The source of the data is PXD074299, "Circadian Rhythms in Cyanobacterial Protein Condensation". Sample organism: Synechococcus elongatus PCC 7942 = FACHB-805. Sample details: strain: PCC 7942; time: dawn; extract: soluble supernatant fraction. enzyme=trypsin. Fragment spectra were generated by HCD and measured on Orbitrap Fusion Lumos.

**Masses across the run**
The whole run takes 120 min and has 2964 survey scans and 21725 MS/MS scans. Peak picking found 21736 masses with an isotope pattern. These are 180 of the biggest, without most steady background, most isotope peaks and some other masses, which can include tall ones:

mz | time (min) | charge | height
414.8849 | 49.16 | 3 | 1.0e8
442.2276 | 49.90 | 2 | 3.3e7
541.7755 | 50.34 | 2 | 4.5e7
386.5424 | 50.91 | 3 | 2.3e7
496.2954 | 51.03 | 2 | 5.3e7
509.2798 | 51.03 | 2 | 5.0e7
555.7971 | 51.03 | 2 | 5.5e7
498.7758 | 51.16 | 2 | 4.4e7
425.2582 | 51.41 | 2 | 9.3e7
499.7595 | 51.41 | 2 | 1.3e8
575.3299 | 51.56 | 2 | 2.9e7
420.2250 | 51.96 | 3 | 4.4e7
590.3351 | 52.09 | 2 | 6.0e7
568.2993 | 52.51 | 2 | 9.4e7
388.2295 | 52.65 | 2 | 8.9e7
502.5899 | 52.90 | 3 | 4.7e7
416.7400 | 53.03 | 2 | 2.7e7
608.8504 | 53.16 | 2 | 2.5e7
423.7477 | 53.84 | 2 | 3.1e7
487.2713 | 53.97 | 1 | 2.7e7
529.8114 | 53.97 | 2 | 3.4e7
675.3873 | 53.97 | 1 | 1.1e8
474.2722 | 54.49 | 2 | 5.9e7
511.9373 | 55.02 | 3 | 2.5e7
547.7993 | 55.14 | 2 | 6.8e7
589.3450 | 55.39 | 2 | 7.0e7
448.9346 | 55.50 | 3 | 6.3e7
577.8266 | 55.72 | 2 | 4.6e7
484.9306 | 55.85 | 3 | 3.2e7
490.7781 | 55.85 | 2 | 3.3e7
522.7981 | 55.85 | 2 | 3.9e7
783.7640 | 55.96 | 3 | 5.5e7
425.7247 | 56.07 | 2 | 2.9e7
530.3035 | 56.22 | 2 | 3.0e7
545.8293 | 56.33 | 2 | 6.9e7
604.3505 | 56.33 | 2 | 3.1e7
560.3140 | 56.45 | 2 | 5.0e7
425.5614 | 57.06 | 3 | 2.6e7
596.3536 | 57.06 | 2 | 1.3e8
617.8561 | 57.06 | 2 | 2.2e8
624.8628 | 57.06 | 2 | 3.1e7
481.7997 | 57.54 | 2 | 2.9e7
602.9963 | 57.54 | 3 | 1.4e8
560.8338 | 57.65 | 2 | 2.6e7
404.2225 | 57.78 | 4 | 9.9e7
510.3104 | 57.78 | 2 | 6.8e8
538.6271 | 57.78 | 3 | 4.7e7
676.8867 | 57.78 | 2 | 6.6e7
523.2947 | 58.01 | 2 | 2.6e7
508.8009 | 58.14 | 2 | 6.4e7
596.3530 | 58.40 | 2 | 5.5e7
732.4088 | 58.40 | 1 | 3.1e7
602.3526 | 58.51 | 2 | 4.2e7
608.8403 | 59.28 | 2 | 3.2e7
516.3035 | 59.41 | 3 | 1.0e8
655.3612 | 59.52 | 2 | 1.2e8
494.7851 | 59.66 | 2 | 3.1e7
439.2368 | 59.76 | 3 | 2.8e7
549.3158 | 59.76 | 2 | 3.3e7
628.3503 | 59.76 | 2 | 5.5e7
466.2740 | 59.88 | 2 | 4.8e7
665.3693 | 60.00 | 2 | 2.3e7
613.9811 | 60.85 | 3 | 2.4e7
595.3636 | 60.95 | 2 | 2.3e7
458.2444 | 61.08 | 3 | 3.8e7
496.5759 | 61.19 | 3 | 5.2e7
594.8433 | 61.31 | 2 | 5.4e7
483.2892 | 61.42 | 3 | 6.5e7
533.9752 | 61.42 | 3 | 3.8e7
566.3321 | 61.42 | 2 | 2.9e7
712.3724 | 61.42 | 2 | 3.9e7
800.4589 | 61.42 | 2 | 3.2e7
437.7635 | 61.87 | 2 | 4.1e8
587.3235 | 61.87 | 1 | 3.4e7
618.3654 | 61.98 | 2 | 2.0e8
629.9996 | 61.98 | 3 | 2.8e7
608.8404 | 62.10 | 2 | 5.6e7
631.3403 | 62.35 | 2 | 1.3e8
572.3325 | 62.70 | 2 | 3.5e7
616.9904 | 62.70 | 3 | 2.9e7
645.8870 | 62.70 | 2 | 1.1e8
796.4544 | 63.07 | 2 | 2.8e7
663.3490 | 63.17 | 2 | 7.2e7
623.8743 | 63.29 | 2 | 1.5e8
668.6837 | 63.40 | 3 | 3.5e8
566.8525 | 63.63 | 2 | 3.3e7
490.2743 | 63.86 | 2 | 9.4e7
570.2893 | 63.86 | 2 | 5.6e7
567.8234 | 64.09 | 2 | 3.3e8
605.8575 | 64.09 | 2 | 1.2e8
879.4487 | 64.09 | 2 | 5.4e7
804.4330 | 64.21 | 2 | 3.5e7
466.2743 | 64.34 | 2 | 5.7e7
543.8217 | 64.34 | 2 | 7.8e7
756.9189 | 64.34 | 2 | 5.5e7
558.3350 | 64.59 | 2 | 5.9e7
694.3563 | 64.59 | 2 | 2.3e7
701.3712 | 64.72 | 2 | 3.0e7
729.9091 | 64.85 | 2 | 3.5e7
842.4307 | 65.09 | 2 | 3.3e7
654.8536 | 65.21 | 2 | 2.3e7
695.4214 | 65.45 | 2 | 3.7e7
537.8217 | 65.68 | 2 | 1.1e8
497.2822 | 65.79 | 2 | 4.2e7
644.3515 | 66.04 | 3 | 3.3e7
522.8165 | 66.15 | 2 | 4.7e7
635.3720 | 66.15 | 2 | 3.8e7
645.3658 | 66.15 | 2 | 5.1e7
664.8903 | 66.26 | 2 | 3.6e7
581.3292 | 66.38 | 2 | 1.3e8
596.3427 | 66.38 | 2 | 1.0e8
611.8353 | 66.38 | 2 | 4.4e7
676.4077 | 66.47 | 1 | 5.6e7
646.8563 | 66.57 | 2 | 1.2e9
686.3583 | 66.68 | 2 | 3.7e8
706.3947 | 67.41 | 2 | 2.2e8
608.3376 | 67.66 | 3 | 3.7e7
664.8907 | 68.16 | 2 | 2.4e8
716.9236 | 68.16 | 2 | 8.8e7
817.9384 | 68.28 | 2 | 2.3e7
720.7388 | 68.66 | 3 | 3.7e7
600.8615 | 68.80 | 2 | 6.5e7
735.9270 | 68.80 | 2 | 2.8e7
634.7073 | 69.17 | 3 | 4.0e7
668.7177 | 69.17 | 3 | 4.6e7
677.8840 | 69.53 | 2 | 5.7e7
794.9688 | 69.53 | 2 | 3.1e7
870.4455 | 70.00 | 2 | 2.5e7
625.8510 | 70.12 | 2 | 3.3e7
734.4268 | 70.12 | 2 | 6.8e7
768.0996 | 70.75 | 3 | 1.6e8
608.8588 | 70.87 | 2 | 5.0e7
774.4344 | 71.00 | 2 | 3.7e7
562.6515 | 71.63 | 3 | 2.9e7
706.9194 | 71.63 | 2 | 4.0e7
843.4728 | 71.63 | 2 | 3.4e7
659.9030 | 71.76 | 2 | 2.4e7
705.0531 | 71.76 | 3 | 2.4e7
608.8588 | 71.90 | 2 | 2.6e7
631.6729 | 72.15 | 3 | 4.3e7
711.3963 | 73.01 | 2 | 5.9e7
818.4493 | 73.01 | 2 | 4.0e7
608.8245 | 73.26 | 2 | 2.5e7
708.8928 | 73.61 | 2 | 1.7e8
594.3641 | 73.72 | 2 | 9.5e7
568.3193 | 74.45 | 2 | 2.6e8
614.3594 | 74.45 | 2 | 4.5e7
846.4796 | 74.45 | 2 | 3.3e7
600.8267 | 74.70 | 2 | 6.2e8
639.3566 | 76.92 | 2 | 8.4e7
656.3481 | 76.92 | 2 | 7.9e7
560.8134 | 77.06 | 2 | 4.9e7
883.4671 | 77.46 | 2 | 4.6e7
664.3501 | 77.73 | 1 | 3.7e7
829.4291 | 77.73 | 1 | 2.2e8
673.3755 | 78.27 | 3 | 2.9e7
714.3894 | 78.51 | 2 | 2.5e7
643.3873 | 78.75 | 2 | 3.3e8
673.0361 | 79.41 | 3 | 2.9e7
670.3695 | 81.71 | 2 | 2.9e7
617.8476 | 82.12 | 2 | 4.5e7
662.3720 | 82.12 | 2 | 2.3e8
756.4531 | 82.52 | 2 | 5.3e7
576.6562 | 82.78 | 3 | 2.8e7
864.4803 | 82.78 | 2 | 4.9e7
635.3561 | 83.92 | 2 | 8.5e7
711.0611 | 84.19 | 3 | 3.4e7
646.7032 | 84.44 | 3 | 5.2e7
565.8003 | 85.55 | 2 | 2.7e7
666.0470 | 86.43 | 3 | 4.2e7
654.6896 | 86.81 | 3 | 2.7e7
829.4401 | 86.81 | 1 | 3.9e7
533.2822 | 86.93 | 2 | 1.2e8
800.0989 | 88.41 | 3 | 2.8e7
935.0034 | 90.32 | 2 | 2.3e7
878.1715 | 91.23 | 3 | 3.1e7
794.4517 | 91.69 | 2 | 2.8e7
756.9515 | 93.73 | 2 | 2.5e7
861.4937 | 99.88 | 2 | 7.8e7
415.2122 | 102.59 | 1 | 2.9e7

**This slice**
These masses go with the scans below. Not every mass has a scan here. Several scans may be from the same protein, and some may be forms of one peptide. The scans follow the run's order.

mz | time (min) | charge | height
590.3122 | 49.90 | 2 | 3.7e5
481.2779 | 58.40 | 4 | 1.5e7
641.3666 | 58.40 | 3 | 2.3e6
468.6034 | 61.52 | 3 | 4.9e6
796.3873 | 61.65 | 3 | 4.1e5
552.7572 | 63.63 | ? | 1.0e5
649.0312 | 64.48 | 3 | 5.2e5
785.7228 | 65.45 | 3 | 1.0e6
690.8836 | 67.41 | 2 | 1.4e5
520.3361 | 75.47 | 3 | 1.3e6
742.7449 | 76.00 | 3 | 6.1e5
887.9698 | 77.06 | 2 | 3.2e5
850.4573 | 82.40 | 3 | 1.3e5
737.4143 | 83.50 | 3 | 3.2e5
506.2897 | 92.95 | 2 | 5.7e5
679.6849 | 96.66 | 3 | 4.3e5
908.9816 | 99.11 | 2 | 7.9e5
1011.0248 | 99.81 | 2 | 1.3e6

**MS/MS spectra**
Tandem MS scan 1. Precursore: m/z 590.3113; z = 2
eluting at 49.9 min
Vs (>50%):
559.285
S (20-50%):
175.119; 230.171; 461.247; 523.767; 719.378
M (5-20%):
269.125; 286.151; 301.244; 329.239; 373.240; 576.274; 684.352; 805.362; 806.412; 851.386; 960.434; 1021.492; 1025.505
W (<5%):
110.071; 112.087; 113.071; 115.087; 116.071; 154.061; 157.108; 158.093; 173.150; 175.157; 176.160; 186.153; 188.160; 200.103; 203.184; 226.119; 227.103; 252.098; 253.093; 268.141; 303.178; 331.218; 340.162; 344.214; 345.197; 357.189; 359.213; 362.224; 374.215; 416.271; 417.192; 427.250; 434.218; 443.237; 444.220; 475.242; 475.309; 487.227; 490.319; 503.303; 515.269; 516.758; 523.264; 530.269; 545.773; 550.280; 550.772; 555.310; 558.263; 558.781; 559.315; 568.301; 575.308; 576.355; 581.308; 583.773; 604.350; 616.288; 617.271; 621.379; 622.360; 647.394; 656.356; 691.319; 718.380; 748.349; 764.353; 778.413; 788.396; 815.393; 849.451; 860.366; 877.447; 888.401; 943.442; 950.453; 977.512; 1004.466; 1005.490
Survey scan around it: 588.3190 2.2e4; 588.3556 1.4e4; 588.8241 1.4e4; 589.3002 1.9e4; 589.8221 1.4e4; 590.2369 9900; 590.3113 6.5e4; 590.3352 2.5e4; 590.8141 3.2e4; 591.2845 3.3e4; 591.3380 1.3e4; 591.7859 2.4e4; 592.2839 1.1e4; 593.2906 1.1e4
Sequence: (+229.16)-VSSTN(+0.98)SAQR (prob. 99%)
Annotated peaks:
461.247  y4
175.119  y1
230.171  whole tag
719.378  b5
851.386  y8
329.239  b1
301.244  a1
286.151  y2-NH3
806.412  b6
576.274  y5
581.308  parent-H2O++
877.447  b7
158.093  y1-NH3
604.350  b4
416.271  b2
112.087  imm R-NH3
503.303  b3
357.189  y3-NH3
558.263  y5-H2O
303.178  y2
788.396  b6-H2O
764.353  y7
849.451  a7
576.355  a4
444.220  y4-NH3
374.215  y3
443.237  y4-H2O
778.413  a6
475.309  a3
417.192  y8-H2O++
157.108  y1-H2O

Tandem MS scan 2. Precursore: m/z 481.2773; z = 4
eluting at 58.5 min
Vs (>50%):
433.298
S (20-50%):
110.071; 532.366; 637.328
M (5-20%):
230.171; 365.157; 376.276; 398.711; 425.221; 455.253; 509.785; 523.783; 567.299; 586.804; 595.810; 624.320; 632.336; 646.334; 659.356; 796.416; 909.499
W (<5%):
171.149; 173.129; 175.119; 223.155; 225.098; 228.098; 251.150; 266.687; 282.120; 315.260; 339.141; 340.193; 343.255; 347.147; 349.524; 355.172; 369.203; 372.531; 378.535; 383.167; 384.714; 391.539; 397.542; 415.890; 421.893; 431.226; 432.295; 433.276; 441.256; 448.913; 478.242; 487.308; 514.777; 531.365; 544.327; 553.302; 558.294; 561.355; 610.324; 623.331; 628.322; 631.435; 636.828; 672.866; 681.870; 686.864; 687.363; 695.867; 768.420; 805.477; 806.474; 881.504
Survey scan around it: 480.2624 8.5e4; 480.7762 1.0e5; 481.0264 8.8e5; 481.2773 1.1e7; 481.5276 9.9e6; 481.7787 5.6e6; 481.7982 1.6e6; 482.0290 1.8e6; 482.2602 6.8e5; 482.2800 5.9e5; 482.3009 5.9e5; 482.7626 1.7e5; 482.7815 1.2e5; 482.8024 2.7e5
Sequence: (+229.16)-LSGGDHLHSGTVVGK(+229.16) (prob. 99%)
Annotated peaks:
433.298  y2
532.366  y3
637.328  b11-H2O++
110.071  imm H
909.499  b7
659.356  b5
523.783  b8++
796.416  b6
398.711  b6++
595.810  b10++
376.276  y1
230.171  whole tag
646.334  b11++
567.299  b9++
586.804  b10-H2O++
455.253  b7++
881.504  a7
397.542  b10+++
558.294  b9-H2O++
225.098  int. HS
349.524  b8+++
378.535  b9+++
343.255  b1
431.226  b11+++
687.363  b12-H2O++ iso1
686.864  b12-H2O++
383.167  int. HSGT
251.150  int. HL
631.435  y4
768.420  a6
282.120  int. HSG
266.687  y3++
514.777  b8-H2O++
223.155  int. HL-CO
695.867  b12++
487.308  b3
315.260  a1
544.327  b4

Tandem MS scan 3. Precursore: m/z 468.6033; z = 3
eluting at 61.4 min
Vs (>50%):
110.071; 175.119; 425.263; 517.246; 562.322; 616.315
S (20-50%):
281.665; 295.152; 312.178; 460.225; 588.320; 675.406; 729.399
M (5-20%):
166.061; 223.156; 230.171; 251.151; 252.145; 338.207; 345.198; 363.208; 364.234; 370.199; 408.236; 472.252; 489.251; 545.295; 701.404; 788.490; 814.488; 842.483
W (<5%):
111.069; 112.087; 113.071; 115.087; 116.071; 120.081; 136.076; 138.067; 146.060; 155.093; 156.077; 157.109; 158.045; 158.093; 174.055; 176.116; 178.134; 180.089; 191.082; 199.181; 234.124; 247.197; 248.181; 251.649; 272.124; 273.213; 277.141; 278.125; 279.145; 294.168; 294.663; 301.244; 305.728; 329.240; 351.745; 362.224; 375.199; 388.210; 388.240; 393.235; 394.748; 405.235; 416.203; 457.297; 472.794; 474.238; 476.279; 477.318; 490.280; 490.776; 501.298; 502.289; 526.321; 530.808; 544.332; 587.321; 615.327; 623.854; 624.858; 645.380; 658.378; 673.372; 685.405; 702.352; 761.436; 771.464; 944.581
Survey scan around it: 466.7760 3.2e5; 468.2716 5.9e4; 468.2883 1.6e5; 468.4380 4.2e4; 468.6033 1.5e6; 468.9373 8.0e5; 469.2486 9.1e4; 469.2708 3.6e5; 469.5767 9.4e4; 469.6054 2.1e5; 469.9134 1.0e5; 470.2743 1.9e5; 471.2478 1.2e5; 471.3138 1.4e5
Sequence: (+229.16)-DN(+0.98)GVLLHIHR (prob. 99%)
Annotated peaks:
110.071  imm H
616.315  b4
562.322  y4
517.246  b3
425.263  y3
175.119  y1
729.399  b5
460.225  b2
588.320  a4
281.665  y4++
312.178  y2
675.406  y5
295.152  y2-NH3
251.151  int. LH
842.483  b6
223.156  int. LH-CO
345.198  b1
701.404  a5
788.490  y6
338.207  y5++
230.171  whole tag
545.295  y4-NH3
408.236  y3-NH3
364.234  int. LLH
489.251  a3
814.488  a6
158.093  y1-NH3
112.087  imm R-NH3
294.168  y2-H2O
658.378  y5-NH3
394.748  y6++
157.109  y1-H2O
388.210  int. HIH
472.794  y8++
944.581  y8
771.464  y6-NH3
501.298  int. LHIH
272.124  int. N(+0.98)GV
477.318  int. LLHI

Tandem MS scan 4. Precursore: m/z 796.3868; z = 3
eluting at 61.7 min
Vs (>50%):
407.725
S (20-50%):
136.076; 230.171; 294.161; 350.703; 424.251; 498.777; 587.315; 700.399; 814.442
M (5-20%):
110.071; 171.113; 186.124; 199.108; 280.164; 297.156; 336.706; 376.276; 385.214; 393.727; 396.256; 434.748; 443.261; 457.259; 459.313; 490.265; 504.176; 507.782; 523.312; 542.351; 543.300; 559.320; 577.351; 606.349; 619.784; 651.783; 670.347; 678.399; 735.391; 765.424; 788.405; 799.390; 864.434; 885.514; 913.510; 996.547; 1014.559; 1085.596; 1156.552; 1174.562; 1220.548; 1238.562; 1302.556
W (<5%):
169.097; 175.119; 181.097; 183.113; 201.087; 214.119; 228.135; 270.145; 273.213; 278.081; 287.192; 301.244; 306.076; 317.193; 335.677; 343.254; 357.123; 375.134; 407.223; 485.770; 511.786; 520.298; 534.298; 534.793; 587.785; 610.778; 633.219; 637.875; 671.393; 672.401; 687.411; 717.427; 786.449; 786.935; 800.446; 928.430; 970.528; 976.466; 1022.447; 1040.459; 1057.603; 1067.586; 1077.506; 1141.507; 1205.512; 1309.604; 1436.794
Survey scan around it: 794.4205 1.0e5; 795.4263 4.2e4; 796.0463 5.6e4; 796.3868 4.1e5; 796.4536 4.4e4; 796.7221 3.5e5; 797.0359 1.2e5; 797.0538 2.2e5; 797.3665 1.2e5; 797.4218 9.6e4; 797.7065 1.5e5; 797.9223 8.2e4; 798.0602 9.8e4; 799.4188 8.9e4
Sequence: (+229.16)-GHYLNVTAP(+15.99)TC(+57.02)EEM(+31.99)MK(+229.16) (prob. 75%); (+229.16)-GHYLNVTAPTC(+57.02)EEM(+31.99)M(+15.99)K(+229.16) (prob. 15%)
Positional isomers that this scan does not fully resolve.
Annotated peaks (top candidate):
407.725  b5++
424.251  b2
498.777  b7-H2O++
587.315  b3
814.442  b5
136.076  imm Y
230.171  whole tag
700.399  b4
350.703  b4++
294.161  b3++
376.276  y1
457.259  b6++
913.510  b6
1014.559  b7
1085.596  b8
490.265  int. YLNV
996.547  b7-H2O
507.782  b7++
110.071  imm H
559.320  a3
1302.556  y8
385.214  int. VTAP(+15.99)
670.347  y3
186.124  int. NV-CO
799.390  y4
885.514  a6
543.300  b8++
651.783  y8++
396.256  a2
504.176  int. P(+15.99)TC(+57.02)E
672.401  a4
786.449  a5
214.119  int. NV
357.123  int. P(+15.99)TC(+57.02)-H2O
534.793  b8-NH3++
1067.586  b8-H2O
1057.603  a8
228.135  int. LN
928.430  y5
375.134  int. P(+15.99)TC(+57.02)
287.192  b1
534.298  b8-H2O++
633.219  int. P(+15.99)TC(+57.02)EE
335.677  y3++

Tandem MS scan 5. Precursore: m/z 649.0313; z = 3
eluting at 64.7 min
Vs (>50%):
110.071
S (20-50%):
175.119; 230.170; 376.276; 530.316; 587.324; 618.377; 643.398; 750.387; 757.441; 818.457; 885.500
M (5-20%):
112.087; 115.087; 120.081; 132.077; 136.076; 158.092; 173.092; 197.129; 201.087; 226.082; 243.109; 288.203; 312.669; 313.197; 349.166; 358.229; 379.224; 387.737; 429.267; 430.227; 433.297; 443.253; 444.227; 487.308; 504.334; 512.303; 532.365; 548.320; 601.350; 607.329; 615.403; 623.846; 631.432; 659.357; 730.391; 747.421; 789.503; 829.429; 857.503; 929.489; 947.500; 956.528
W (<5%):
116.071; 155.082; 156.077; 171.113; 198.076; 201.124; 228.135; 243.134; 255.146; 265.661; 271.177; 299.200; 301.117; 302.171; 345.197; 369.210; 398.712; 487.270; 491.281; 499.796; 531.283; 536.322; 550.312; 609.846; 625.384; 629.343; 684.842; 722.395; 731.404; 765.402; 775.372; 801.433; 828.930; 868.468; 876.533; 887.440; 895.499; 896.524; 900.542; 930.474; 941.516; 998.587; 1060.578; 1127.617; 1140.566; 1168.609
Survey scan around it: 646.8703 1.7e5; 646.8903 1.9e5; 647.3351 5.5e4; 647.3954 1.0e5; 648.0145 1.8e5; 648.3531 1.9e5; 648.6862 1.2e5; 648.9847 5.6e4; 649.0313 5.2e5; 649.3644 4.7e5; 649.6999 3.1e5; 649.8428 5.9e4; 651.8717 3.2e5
Sequence: (+229.16)-QATINQLEAENQK(+229.16) (prob. 99%)
Annotated peaks:
230.170  whole tag
643.398  b4
530.316  b3
885.500  b6
757.441  b5
376.276  y1
818.457  y5
618.377  y3
747.421  y4
947.500  y6
504.334  y2
512.303  b3-H2O
429.267  b2
857.503  a6
358.229  b1
487.308  y2-NH3
929.489  y6-H2O
730.391  y4-NH3
615.403  a4
601.350  y3-NH3
930.474  y6-NH3
801.433  y5-NH3
998.587  b7
731.404  y4-NH3 iso1
625.384  b4-H2O
1060.578  y7
868.468  b6-NH3
1127.617  b8

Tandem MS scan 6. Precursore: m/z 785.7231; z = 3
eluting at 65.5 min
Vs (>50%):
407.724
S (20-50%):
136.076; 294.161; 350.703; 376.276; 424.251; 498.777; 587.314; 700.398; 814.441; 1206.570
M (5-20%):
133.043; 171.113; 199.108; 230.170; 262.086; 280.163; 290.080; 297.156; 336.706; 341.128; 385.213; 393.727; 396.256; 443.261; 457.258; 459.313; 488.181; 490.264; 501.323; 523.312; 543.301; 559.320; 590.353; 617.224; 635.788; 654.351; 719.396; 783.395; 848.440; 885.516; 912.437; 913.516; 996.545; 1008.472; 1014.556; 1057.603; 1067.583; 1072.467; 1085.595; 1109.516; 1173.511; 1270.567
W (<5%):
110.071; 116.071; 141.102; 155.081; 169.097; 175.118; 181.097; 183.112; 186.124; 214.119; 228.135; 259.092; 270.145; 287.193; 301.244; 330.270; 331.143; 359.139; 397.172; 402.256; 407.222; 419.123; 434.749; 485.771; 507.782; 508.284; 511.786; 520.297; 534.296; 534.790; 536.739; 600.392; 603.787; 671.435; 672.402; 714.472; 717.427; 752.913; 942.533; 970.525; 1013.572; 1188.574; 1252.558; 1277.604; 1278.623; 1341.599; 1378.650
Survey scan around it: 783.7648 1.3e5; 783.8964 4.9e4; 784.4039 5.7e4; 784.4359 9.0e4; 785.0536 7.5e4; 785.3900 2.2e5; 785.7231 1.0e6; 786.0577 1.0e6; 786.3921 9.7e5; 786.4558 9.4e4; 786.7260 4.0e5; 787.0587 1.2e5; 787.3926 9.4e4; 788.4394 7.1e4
Sequence: (+229.16)-GHYLNVTAPTC(+57.02)EEMM(+15.99)K(+229.16) (prob. 98%)
Annotated peaks:
407.724  b5++
498.777  b7-H2O++
424.251  b2
587.314  b3
814.441  b5
1206.570  y8-CH4SO
700.398  b4
136.076  imm Y
294.161  b3++
376.276  y1
350.703  b4++
457.258  b6++
1014.556  b7
590.353  y3-CH4SO
230.170  whole tag
1085.595  b8
523.312  y2
459.313  y2-CH4SO
783.395  y4
1270.567  y8
654.351  y3
635.788  y8++
913.516  b6
171.113  int. PT-CO
719.396  y4-CH4SO
848.440  y5-CH4SO
490.264  int. YLNV
885.516  a6
1008.472  y6-CH4SO
199.108  int. PT
1173.511  y7
996.545  b7-H2O
1072.467  y6
912.437  y5
1109.516  y7-CH4SO
543.301  b8++
488.181  int. PTC(+57.02)E
559.320  a3
262.086  int. TC(+57.02)
396.256  a2
1057.603  a8
341.128  int. PTC(+57.02)-H2O
617.224  int. PTC(+57.02)EE
290.080  int. C(+57.02)E
1067.583  b8-H2O
133.043  imm C(cam)
419.123  int. C(+57.02)EE
214.119  int. NV
508.284  b7++ iso1
1277.604  y9-CH4SO
672.402  a4
110.071  imm H
534.296  b8-H2O++
359.139  int. PTC(+57.02)
169.097  int. AP
181.097  int. PT-H2O
186.124  int. NV-CO
507.782  b7++
1378.650  y10-CH4SO
1341.599  y9
1252.558  y8-H2O
287.193  b1
270.145  int. TAP
603.787  y8-CH4SO++
228.135  int. LN
536.739  y6++
1278.623  y9-CH4SO iso1
259.092  int. EE
534.790  b8-NH3++
141.102  int. AP-CO

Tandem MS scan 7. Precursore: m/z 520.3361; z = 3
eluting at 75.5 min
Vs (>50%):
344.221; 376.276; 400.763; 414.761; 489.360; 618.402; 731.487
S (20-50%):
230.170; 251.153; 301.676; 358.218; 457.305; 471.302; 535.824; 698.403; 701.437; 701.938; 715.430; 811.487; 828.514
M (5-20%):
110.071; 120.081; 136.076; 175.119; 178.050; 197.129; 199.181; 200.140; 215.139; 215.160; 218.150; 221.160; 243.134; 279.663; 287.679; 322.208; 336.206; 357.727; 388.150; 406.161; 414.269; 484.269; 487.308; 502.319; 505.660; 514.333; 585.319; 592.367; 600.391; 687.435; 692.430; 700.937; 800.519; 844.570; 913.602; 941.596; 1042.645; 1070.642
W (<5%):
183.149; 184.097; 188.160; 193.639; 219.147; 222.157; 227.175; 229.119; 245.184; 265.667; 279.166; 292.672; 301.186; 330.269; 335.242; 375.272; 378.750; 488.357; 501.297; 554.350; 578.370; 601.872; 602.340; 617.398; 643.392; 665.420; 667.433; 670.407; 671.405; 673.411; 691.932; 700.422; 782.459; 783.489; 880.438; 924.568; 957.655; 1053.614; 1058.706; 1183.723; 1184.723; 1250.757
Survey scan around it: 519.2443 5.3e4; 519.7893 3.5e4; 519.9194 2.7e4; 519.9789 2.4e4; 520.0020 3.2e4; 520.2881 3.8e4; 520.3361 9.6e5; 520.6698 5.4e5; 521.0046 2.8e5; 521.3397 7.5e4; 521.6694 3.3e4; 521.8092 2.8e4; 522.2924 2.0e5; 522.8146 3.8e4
Sequence: (+229.16)-KSELIAAIQK(+229.16) (prob. 35%)
Annotated peaks:
376.276  y1
400.763  b5++
344.221  b4++
230.170  whole tag
600.391  y3-NH3
800.519  b5
287.679  b3++
687.435  b4
514.333  parent-H2O+++
592.367  b9++
487.308  y2-NH3
670.407  b4-NH3
279.166  b3-NH3++
330.269  a1
1184.723  y9-NH3
1183.723  b9
924.568  b7-H2O
783.489  b5-NH3

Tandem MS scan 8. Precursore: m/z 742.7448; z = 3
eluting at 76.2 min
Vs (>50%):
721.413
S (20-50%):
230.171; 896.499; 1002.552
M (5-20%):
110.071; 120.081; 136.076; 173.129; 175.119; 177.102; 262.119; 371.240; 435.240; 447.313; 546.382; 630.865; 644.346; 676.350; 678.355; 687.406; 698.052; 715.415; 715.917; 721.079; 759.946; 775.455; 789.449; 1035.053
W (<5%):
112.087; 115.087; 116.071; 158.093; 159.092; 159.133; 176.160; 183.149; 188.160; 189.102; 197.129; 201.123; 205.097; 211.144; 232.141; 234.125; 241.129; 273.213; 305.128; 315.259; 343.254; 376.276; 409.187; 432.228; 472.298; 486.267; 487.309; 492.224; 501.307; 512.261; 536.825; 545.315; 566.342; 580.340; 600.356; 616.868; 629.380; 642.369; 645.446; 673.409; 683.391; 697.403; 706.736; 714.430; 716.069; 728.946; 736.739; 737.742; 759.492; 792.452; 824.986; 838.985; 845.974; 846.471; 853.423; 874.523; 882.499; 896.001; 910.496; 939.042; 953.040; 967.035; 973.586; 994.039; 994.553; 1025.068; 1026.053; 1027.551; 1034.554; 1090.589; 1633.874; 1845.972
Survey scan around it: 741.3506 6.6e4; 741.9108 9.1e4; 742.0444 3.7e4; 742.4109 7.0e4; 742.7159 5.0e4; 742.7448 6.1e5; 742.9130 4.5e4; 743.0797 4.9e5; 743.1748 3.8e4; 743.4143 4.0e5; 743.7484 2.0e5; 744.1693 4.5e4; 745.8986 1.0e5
Sequence: (+229.16)-LEGDK(+229.16)ASTLGFVDLM(+15.99)R (prob. 99%)
Annotated peaks:
721.413  parent-CH4SO+++
896.499  b13++
230.171  whole tag
371.240  y3-CH4SO
175.119  y1
120.081  imm F
715.917  b10++
644.346  b4
789.449  b11++
435.240  y3
687.406  b9++
630.865  b8++
472.298  b2
838.985  b12++
343.254  b1
580.340  b7++
315.259  a1
112.087  imm R-NH3
158.093  y1-NH3
1090.589  y10-CH4SO
501.307  b5++
486.267  y4-CH4SO
736.739  parent-H2O+++
953.040  b14++
853.423  y7
536.825  b6++
305.128  y2-NH3

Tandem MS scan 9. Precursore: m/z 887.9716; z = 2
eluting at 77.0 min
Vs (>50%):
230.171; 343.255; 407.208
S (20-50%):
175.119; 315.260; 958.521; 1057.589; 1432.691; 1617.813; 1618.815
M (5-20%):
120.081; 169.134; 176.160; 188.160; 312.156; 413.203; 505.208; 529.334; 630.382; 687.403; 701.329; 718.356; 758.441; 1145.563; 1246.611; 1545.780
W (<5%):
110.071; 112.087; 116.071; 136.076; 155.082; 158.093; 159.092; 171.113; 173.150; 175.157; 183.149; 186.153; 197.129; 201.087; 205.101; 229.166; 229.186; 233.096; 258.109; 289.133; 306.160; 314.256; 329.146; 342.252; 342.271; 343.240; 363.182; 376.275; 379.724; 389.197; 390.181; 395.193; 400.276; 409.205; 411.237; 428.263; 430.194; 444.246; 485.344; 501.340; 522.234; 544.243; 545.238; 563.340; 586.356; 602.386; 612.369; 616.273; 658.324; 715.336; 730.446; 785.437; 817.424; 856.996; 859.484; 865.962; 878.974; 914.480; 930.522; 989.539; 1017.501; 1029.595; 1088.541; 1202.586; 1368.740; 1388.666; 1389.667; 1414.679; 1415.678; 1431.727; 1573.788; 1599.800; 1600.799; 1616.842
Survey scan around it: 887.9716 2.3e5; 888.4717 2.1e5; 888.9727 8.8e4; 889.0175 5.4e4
Sequence: (+229.16)-IWTGAEAVPVDTMR (prob. 99%)
Annotated peaks:
230.171  whole tag
343.255  b1
407.208  y3
315.260  a1
175.119  y1
1432.691  y13
958.521  b7
1057.589  b8
529.334  b2
718.356  y6
1246.611  y12
1145.563  y11
312.156  int. PVD
701.329  y6-NH3
630.382  b3
758.441  b5
687.403  b4
413.203  int. PVDT
169.134  int. VP-CO
505.208  y4-NH3
501.340  a2
289.133  y2-NH3
306.160  y2
159.092  imm W
1088.541  y10
1017.501  y9
817.424  y7
878.974  parent-H2O++
197.129  int. VP
522.234  y4
1368.740  b11
158.093  y1-NH3
602.386  a3
730.446  a5
112.087  imm R-NH3
1029.595  a8
390.181  y3-NH3
205.101  int. TM-CO
329.146  int. GAEA
930.522  a7
1415.678  y13-H2O iso1
1414.679  y13-H2O
201.087  int. AE
544.243  int. PVDTM
233.096  int. TM
258.109  int. GAE
389.197  y3-H2O
612.369  b3-H2O
171.113  int. AV

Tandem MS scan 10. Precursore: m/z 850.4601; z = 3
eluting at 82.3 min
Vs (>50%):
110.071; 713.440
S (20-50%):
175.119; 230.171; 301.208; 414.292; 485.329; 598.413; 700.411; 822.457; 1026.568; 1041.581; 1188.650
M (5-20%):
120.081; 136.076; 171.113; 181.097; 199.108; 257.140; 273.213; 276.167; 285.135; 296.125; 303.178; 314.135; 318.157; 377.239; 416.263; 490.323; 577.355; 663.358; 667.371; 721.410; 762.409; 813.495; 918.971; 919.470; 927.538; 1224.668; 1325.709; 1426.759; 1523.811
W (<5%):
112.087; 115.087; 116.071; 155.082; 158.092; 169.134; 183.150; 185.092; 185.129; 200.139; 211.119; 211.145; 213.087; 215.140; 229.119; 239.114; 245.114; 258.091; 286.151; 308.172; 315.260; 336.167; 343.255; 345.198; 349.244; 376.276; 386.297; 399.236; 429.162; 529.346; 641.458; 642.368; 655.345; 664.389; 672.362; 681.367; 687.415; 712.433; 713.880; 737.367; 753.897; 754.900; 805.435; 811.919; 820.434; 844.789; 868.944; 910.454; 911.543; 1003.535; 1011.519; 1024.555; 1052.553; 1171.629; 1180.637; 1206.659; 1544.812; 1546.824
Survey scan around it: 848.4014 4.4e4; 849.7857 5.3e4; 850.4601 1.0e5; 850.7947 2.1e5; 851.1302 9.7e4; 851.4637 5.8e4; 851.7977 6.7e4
Sequence: (+229.16)-AIALDPTDPTHFNNLGNLLQR (prob. 99%)
Annotated peaks:
713.440  b5
110.071  imm H
1188.650  y10
1026.568  b8
1041.581  y9
230.171  whole tag
485.329  b3
414.292  b2
175.119  y1
301.208  b1
700.411  y6
598.413  b4
663.358  y11++
927.538  y8
762.409  y13++
314.135  int. DPT
120.081  imm F
1325.709  y11
919.470  y16++ iso1
1523.811  y13
171.113  int. LG
813.495  y7
296.125  int. DPT-H2O
1224.668  b10
918.971  y16++
257.140  int. HF-CO
1426.759  y12
273.213  a1
199.108  int. PT
285.135  int. HF
303.178  y2
181.097  int. PT-H2O
416.263  y3
318.157  int. PTH-H2O
286.151  y2-NH3
336.167  int. PTH
911.543  b7
1024.555  y9-NH3
754.900  b12++
681.367  b11++
1171.629  y10-NH3
1206.659  b10-H2O
386.297  a2
753.897  y13-NH3++
213.087  int. DP
185.092  int. DP-CO
239.114  int. TH
811.919  b13++
713.880  y12++
868.944  b14++
529.346  y4
844.789  parent-NH3+++
910.454  y16-NH3++
429.162  int. DPTD
185.129  int. IA
399.236  y3-NH3
112.087  imm R-NH3
229.119  int. LD
672.362  b11-H2O++
158.092  y1-NH3
211.119  int. TH-CO

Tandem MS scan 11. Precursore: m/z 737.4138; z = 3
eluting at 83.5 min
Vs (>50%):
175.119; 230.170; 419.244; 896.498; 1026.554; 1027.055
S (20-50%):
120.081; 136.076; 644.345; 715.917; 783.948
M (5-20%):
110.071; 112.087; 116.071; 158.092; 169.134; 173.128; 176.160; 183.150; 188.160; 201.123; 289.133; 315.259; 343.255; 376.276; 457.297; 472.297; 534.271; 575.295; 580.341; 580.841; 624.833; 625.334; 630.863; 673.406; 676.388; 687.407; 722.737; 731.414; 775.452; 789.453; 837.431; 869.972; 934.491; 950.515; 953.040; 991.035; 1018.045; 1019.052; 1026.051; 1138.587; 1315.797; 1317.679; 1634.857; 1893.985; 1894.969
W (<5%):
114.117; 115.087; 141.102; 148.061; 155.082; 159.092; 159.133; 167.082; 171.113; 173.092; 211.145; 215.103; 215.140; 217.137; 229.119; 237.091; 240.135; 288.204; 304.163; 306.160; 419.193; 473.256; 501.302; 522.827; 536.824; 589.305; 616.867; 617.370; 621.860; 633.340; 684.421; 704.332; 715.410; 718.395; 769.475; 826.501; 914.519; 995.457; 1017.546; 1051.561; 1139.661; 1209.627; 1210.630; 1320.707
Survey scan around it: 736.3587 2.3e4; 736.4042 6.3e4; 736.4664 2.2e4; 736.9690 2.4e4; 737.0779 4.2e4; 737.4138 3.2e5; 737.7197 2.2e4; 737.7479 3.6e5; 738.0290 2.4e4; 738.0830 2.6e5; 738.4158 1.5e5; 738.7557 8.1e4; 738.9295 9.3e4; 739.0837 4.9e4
Against scan 8, this peptide measures about 15.99 Da lighter. Recurring here: scan 8's b7++, b8++, b9++, b10++, b11++, b13++, b14++ and y1. Moved by the same mass: that scan's y3 to 419.244, y7 to 837.431.
Sequence: (+229.16)-LEGDK(+229.16)ASTLGFVDLMR (prob. 99%)
Annotated peaks:
230.170  whole tag
419.244  y3
896.498  b13++
175.119  y1
120.081  imm F
783.948  y12++
715.917  b10++
644.345  b4
789.453  b11++
934.491  y15++
343.255  b1
630.863  b8++
837.431  y7
472.297  b2
315.259  a1
869.972  y14++
289.133  y2-NH3
950.515  y8
687.407  b9++
580.841  b7++ iso1
580.341  b7++
731.414  parent-H2O+++
158.092  y1-NH3
201.123  int. DL-CO
1138.587  y10
953.040  b14++
534.271  y4
112.087  imm R-NH3
501.302  b5++
171.113  int. LG
1210.630  y11 iso1
1209.627  y11
229.119  int. DL
633.340  y5
215.103  int. VD
215.140  int. TL
306.160  y2
419.193  int. GFVD
621.860  b8-H2O++
304.163  int. GFV
536.824  b6++
1051.561  y9

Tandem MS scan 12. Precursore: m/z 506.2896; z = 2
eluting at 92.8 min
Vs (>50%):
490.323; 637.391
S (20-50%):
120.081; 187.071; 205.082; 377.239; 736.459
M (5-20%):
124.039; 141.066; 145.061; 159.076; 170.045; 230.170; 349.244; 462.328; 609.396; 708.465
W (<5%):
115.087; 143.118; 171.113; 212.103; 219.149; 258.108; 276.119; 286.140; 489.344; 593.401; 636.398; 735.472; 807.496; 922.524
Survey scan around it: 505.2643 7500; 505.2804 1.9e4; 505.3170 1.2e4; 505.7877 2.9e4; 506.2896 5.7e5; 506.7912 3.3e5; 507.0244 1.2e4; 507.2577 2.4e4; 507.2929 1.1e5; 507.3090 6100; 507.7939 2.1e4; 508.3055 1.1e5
Sequence: (+229.16)-FLFVADA (prob. 99%)
Annotated peaks:
637.391  b3
490.323  b2
205.082  y2
120.081  imm F
377.239  b1
736.459  b4
187.071  y2-H2O
609.396  a3
230.170  whole tag
462.328  a2
708.465  a4
349.244  a1
807.496  b5
922.524  b6
171.113  int. VA
276.119  y3
143.118  int. VA-CO
286.140  int. VAD
258.108  y3-H2O

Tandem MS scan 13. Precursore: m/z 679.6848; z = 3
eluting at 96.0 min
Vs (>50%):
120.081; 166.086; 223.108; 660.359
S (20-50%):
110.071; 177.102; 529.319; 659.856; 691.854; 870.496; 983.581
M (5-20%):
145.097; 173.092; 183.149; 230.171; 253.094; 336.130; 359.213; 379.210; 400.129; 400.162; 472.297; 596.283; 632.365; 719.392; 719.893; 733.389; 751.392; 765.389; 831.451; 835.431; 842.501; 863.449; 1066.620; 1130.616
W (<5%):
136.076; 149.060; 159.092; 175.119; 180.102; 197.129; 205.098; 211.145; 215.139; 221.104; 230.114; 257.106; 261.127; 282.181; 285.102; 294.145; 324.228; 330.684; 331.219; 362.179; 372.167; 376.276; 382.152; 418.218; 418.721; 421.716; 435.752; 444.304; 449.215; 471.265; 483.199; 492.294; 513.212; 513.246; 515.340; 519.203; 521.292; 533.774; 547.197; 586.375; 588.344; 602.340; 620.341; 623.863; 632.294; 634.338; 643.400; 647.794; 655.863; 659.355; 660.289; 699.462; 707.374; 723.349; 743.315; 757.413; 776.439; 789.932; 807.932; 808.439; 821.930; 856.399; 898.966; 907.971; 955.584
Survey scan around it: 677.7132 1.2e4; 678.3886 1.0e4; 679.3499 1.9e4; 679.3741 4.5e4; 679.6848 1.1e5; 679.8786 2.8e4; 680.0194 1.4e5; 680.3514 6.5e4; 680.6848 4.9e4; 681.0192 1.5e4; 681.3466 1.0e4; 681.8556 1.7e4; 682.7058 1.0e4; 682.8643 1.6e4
Sequence: (+229.16)-ELGMPIIM(+15.99)HDFLTAGF (prob. 98%)
Annotated peaks:
120.081  imm F
166.086  y1
660.359  b4
223.108  y2
691.854  b10++
870.496  b6
110.071  imm H
529.319  b3
983.581  b7
765.389  b11++
253.094  int. HD
632.365  a4
183.149  int. PI-CO
1130.616  b8
863.449  b13-H2O++
145.097  int. TA-CO
400.129  int. M(+15.99)HD
1066.620  b8-CH4SO
842.501  a6
359.213  b1
400.162  int. HDF
230.171  whole tag
472.297  b2
173.092  int. TA
955.584  a7
294.145  y3
821.930  b12++
211.145  int. PI
513.212  int. IM(+15.99)HD
757.413  b5
285.102  int. M(+15.99)H
634.338  b9++
230.114  int. TAG
331.219  a1
197.129  int. LT-H2O
723.349  int. PIIM(+15.99)HD
513.246  int. HDFL
898.966  b14-H2O++
547.197  int. M(+15.99)HDF
471.265  int. PIIM(+15.99)
444.304  a2
907.971  b14++
257.106  int. M(+15.99)H-CO
205.098  y2-H2O
215.139  int. LT
324.228  int. PII
261.127  int. IM(+15.99)

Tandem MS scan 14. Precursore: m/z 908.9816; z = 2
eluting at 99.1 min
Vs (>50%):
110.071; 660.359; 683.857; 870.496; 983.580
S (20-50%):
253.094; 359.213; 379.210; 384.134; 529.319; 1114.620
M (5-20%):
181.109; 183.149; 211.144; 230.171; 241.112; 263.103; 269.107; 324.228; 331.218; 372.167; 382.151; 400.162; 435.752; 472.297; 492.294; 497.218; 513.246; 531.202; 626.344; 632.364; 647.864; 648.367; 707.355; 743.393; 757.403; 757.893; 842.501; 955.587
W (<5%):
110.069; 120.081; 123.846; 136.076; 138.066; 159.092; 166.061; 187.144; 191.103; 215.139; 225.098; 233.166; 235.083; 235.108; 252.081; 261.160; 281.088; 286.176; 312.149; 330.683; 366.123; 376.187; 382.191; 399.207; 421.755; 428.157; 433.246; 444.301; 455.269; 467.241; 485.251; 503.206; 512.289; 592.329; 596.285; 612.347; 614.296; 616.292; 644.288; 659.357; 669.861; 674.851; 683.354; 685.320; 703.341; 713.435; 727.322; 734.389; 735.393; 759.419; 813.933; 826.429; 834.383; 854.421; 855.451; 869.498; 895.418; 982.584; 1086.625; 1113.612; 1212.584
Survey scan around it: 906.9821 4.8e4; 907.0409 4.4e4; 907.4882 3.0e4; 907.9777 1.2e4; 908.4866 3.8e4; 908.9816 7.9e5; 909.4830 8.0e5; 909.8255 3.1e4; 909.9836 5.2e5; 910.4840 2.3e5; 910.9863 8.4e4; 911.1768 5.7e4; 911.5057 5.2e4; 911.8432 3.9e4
Against scan 13, the neutral mass is about 220.08 Da lighter. Recurring here: scan 13's b1, b2, b3, b4, b6 and b7.
Sequence: (+229.16)-ELGMPIIMHDFLTA (prob. 99%)
Annotated peaks:
660.359  b4
110.071  imm H
870.496  b6
683.857  b10++
983.580  b7
253.094  int. HD
1114.620  b8
384.134  int. MHD
529.319  b3
359.213  b1
842.501  a6
400.162  int. HDF
269.107  int. MH
632.364  a4
230.171  whole tag
626.344  b9++
497.218  int. IMHD
472.297  b2
955.587  a7
183.149  int. PI-CO
211.144  int. PI
241.112  int. MH-CO
331.218  a1
513.246  int. HDFL
531.202  int. MHDF
707.355  int. PIIMHD
263.103  int. DF
324.228  int. PII
703.341  y6
235.108  int. DF-CO
120.081  imm F
191.103  y2
382.191  int. IMH
1086.625  a8
444.301  a2
215.139  int. LT
855.451  b13-H2O++
813.933  b12++
455.269  int. MPII
225.098  int. HD-CO
233.166  int. FL-CO
674.851  b10-H2O++
376.187  int. DFL
592.329  int. PIIMH
187.144  int. LT-CO
433.246  y4-H2O
261.160  int. FL
834.383  y7
286.176  y3-H2O
399.207  int. LGMP

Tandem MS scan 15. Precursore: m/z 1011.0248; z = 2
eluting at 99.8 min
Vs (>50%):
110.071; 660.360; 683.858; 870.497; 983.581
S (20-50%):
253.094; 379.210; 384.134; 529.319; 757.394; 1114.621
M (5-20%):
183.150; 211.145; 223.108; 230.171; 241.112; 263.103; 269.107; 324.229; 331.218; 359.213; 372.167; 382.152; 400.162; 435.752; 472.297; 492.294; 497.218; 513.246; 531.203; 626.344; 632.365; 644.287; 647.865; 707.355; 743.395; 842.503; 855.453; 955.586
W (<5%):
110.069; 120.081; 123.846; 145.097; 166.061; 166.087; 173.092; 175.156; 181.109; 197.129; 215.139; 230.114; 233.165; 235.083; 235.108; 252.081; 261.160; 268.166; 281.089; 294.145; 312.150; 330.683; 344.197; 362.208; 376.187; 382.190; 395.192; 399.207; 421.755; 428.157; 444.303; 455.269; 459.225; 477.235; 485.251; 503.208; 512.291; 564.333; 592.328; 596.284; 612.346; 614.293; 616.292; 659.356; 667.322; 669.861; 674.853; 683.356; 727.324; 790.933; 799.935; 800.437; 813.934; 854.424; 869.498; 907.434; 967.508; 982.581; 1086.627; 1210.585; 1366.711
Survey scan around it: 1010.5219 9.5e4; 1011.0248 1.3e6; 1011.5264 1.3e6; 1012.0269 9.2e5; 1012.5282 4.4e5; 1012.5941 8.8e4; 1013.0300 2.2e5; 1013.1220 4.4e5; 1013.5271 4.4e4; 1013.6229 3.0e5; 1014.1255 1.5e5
Compared with scan 13, this peptide measures about 16.00 Da lighter. Recurring here: that scan's b2, b3, b4, b6, b7, y1, y2 and y3. Shifted by that mass, divided by the ion's charge: that scan's b8 to 1114.621, b9++ to 626.344, b10++ to 683.858, b12++ to 813.934.
Sequence: (+229.16)-ELGMPIIMHDFLTAGF (prob. 99%)
Annotated peaks:
683.858  b10++
110.071  imm H
660.360  b4
870.497  b6
983.581  b7
253.094  int. HD
1114.621  b8
384.134  int. MHD
529.319  b3
359.213  b1
842.503  a6
632.365  a4
400.162  int. HDF
230.171  whole tag
269.107  int. MH
472.297  b2
626.344  b9++
497.218  int. IMHD
331.218  a1
855.453  b13-H2O++
707.355  int. PIIMHD
955.586  a7
183.150  int. PI-CO
223.108  y2
531.203  int. MHDF
211.145  int. PI
324.229  int. PII
263.103  int. DF
241.112  int. MH-CO
513.246  int. HDFL
813.934  b12++
444.303  a2
166.087  y1
173.092  int. TA
120.081  imm F
235.108  int. DF-CO
145.097  int. TA-CO
1086.627  a8
376.187  int. DFL
907.434  y8
382.190  int. IMH
455.269  int. MPII
261.160  int. FL
197.129  int. LT-H2O
674.853  b10-H2O++
230.114  int. TAG
233.165  int. FL-CO
1366.711  b10
294.145  y3
215.139  int. LT
395.192  y4
362.208  int. FLT
477.235  int. DFLT
399.207  int. LGMP
344.197  int. FLT-H2O
592.328  int. PIIMH

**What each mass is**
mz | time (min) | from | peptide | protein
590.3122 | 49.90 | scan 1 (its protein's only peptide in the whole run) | (+229.16)-VSSTN(+0.98)SAQR | Prepilin-type N-terminal cleavage/methylation domain-containing protein (Q8GIS7) (rests on one peptide)
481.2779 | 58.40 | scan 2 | (+229.16)-LSGGDHLHSGTVVGK(+229.16) | cbbL
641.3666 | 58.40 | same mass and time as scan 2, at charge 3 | (+229.16)-LSGGDHLHSGTVVGK(+229.16) | cbbL
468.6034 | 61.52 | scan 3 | (+229.16)-DN(+0.98)GVLLHIHR | cbbL
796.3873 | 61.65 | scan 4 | (+229.16)-GHYLNVTAP(+15.99)TC(+57.02)EEM(+31.99)MK(+229.16) (site uncertain) | cbbL
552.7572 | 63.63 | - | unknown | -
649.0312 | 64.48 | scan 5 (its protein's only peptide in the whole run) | (+229.16)-QATINQLEAENQK(+229.16) | DZANK-type domain-containing protein (Q31ND7) (rests on one peptide)
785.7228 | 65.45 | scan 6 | (+229.16)-GHYLNVTAPTC(+57.02)EEMM(+15.99)K(+229.16) | cbbL
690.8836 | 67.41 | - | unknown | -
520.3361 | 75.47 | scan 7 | (+229.16)-KSELIAAIQK(+229.16) (only a guess) | Rho termination factor-like N-terminal domain-containing protein (Q31PL8), if the peptide is right
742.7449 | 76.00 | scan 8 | (+229.16)-LEGDK(+229.16)ASTLGFVDLM(+15.99)R | cbbL
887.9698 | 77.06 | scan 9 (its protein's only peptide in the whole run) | (+229.16)-IWTGAEAVPVDTMR | aroE (rests on one peptide)
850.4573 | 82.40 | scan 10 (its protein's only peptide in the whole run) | (+229.16)-AIALDPTDPTHFNNLGNLLQR | TPR repeat (Q31RS9) (rests on one peptide)
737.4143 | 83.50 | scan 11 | (+229.16)-LEGDK(+229.16)ASTLGFVDLMR | cbbL
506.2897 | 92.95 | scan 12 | (+229.16)-FLFVADA | cbbL
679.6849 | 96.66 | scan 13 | (+229.16)-ELGMPIIM(+15.99)HDFLTAGF | cbbL
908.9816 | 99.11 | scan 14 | (+229.16)-ELGMPIIMHDFLTA | cbbL
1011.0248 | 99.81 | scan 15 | (+229.16)-ELGMPIIMHDFLTAGF | cbbL

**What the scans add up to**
- Scans 2, 3, 4, 6, 8, 11, 12, 13, 14 and 15: 7 peptides of Ribulose bisphosphate carboxylase large chain (cbbL, Q31NB3). These scans cover residues 215-221, 234-249, 256-271, 283-292 and 317-347 of its 472 residues.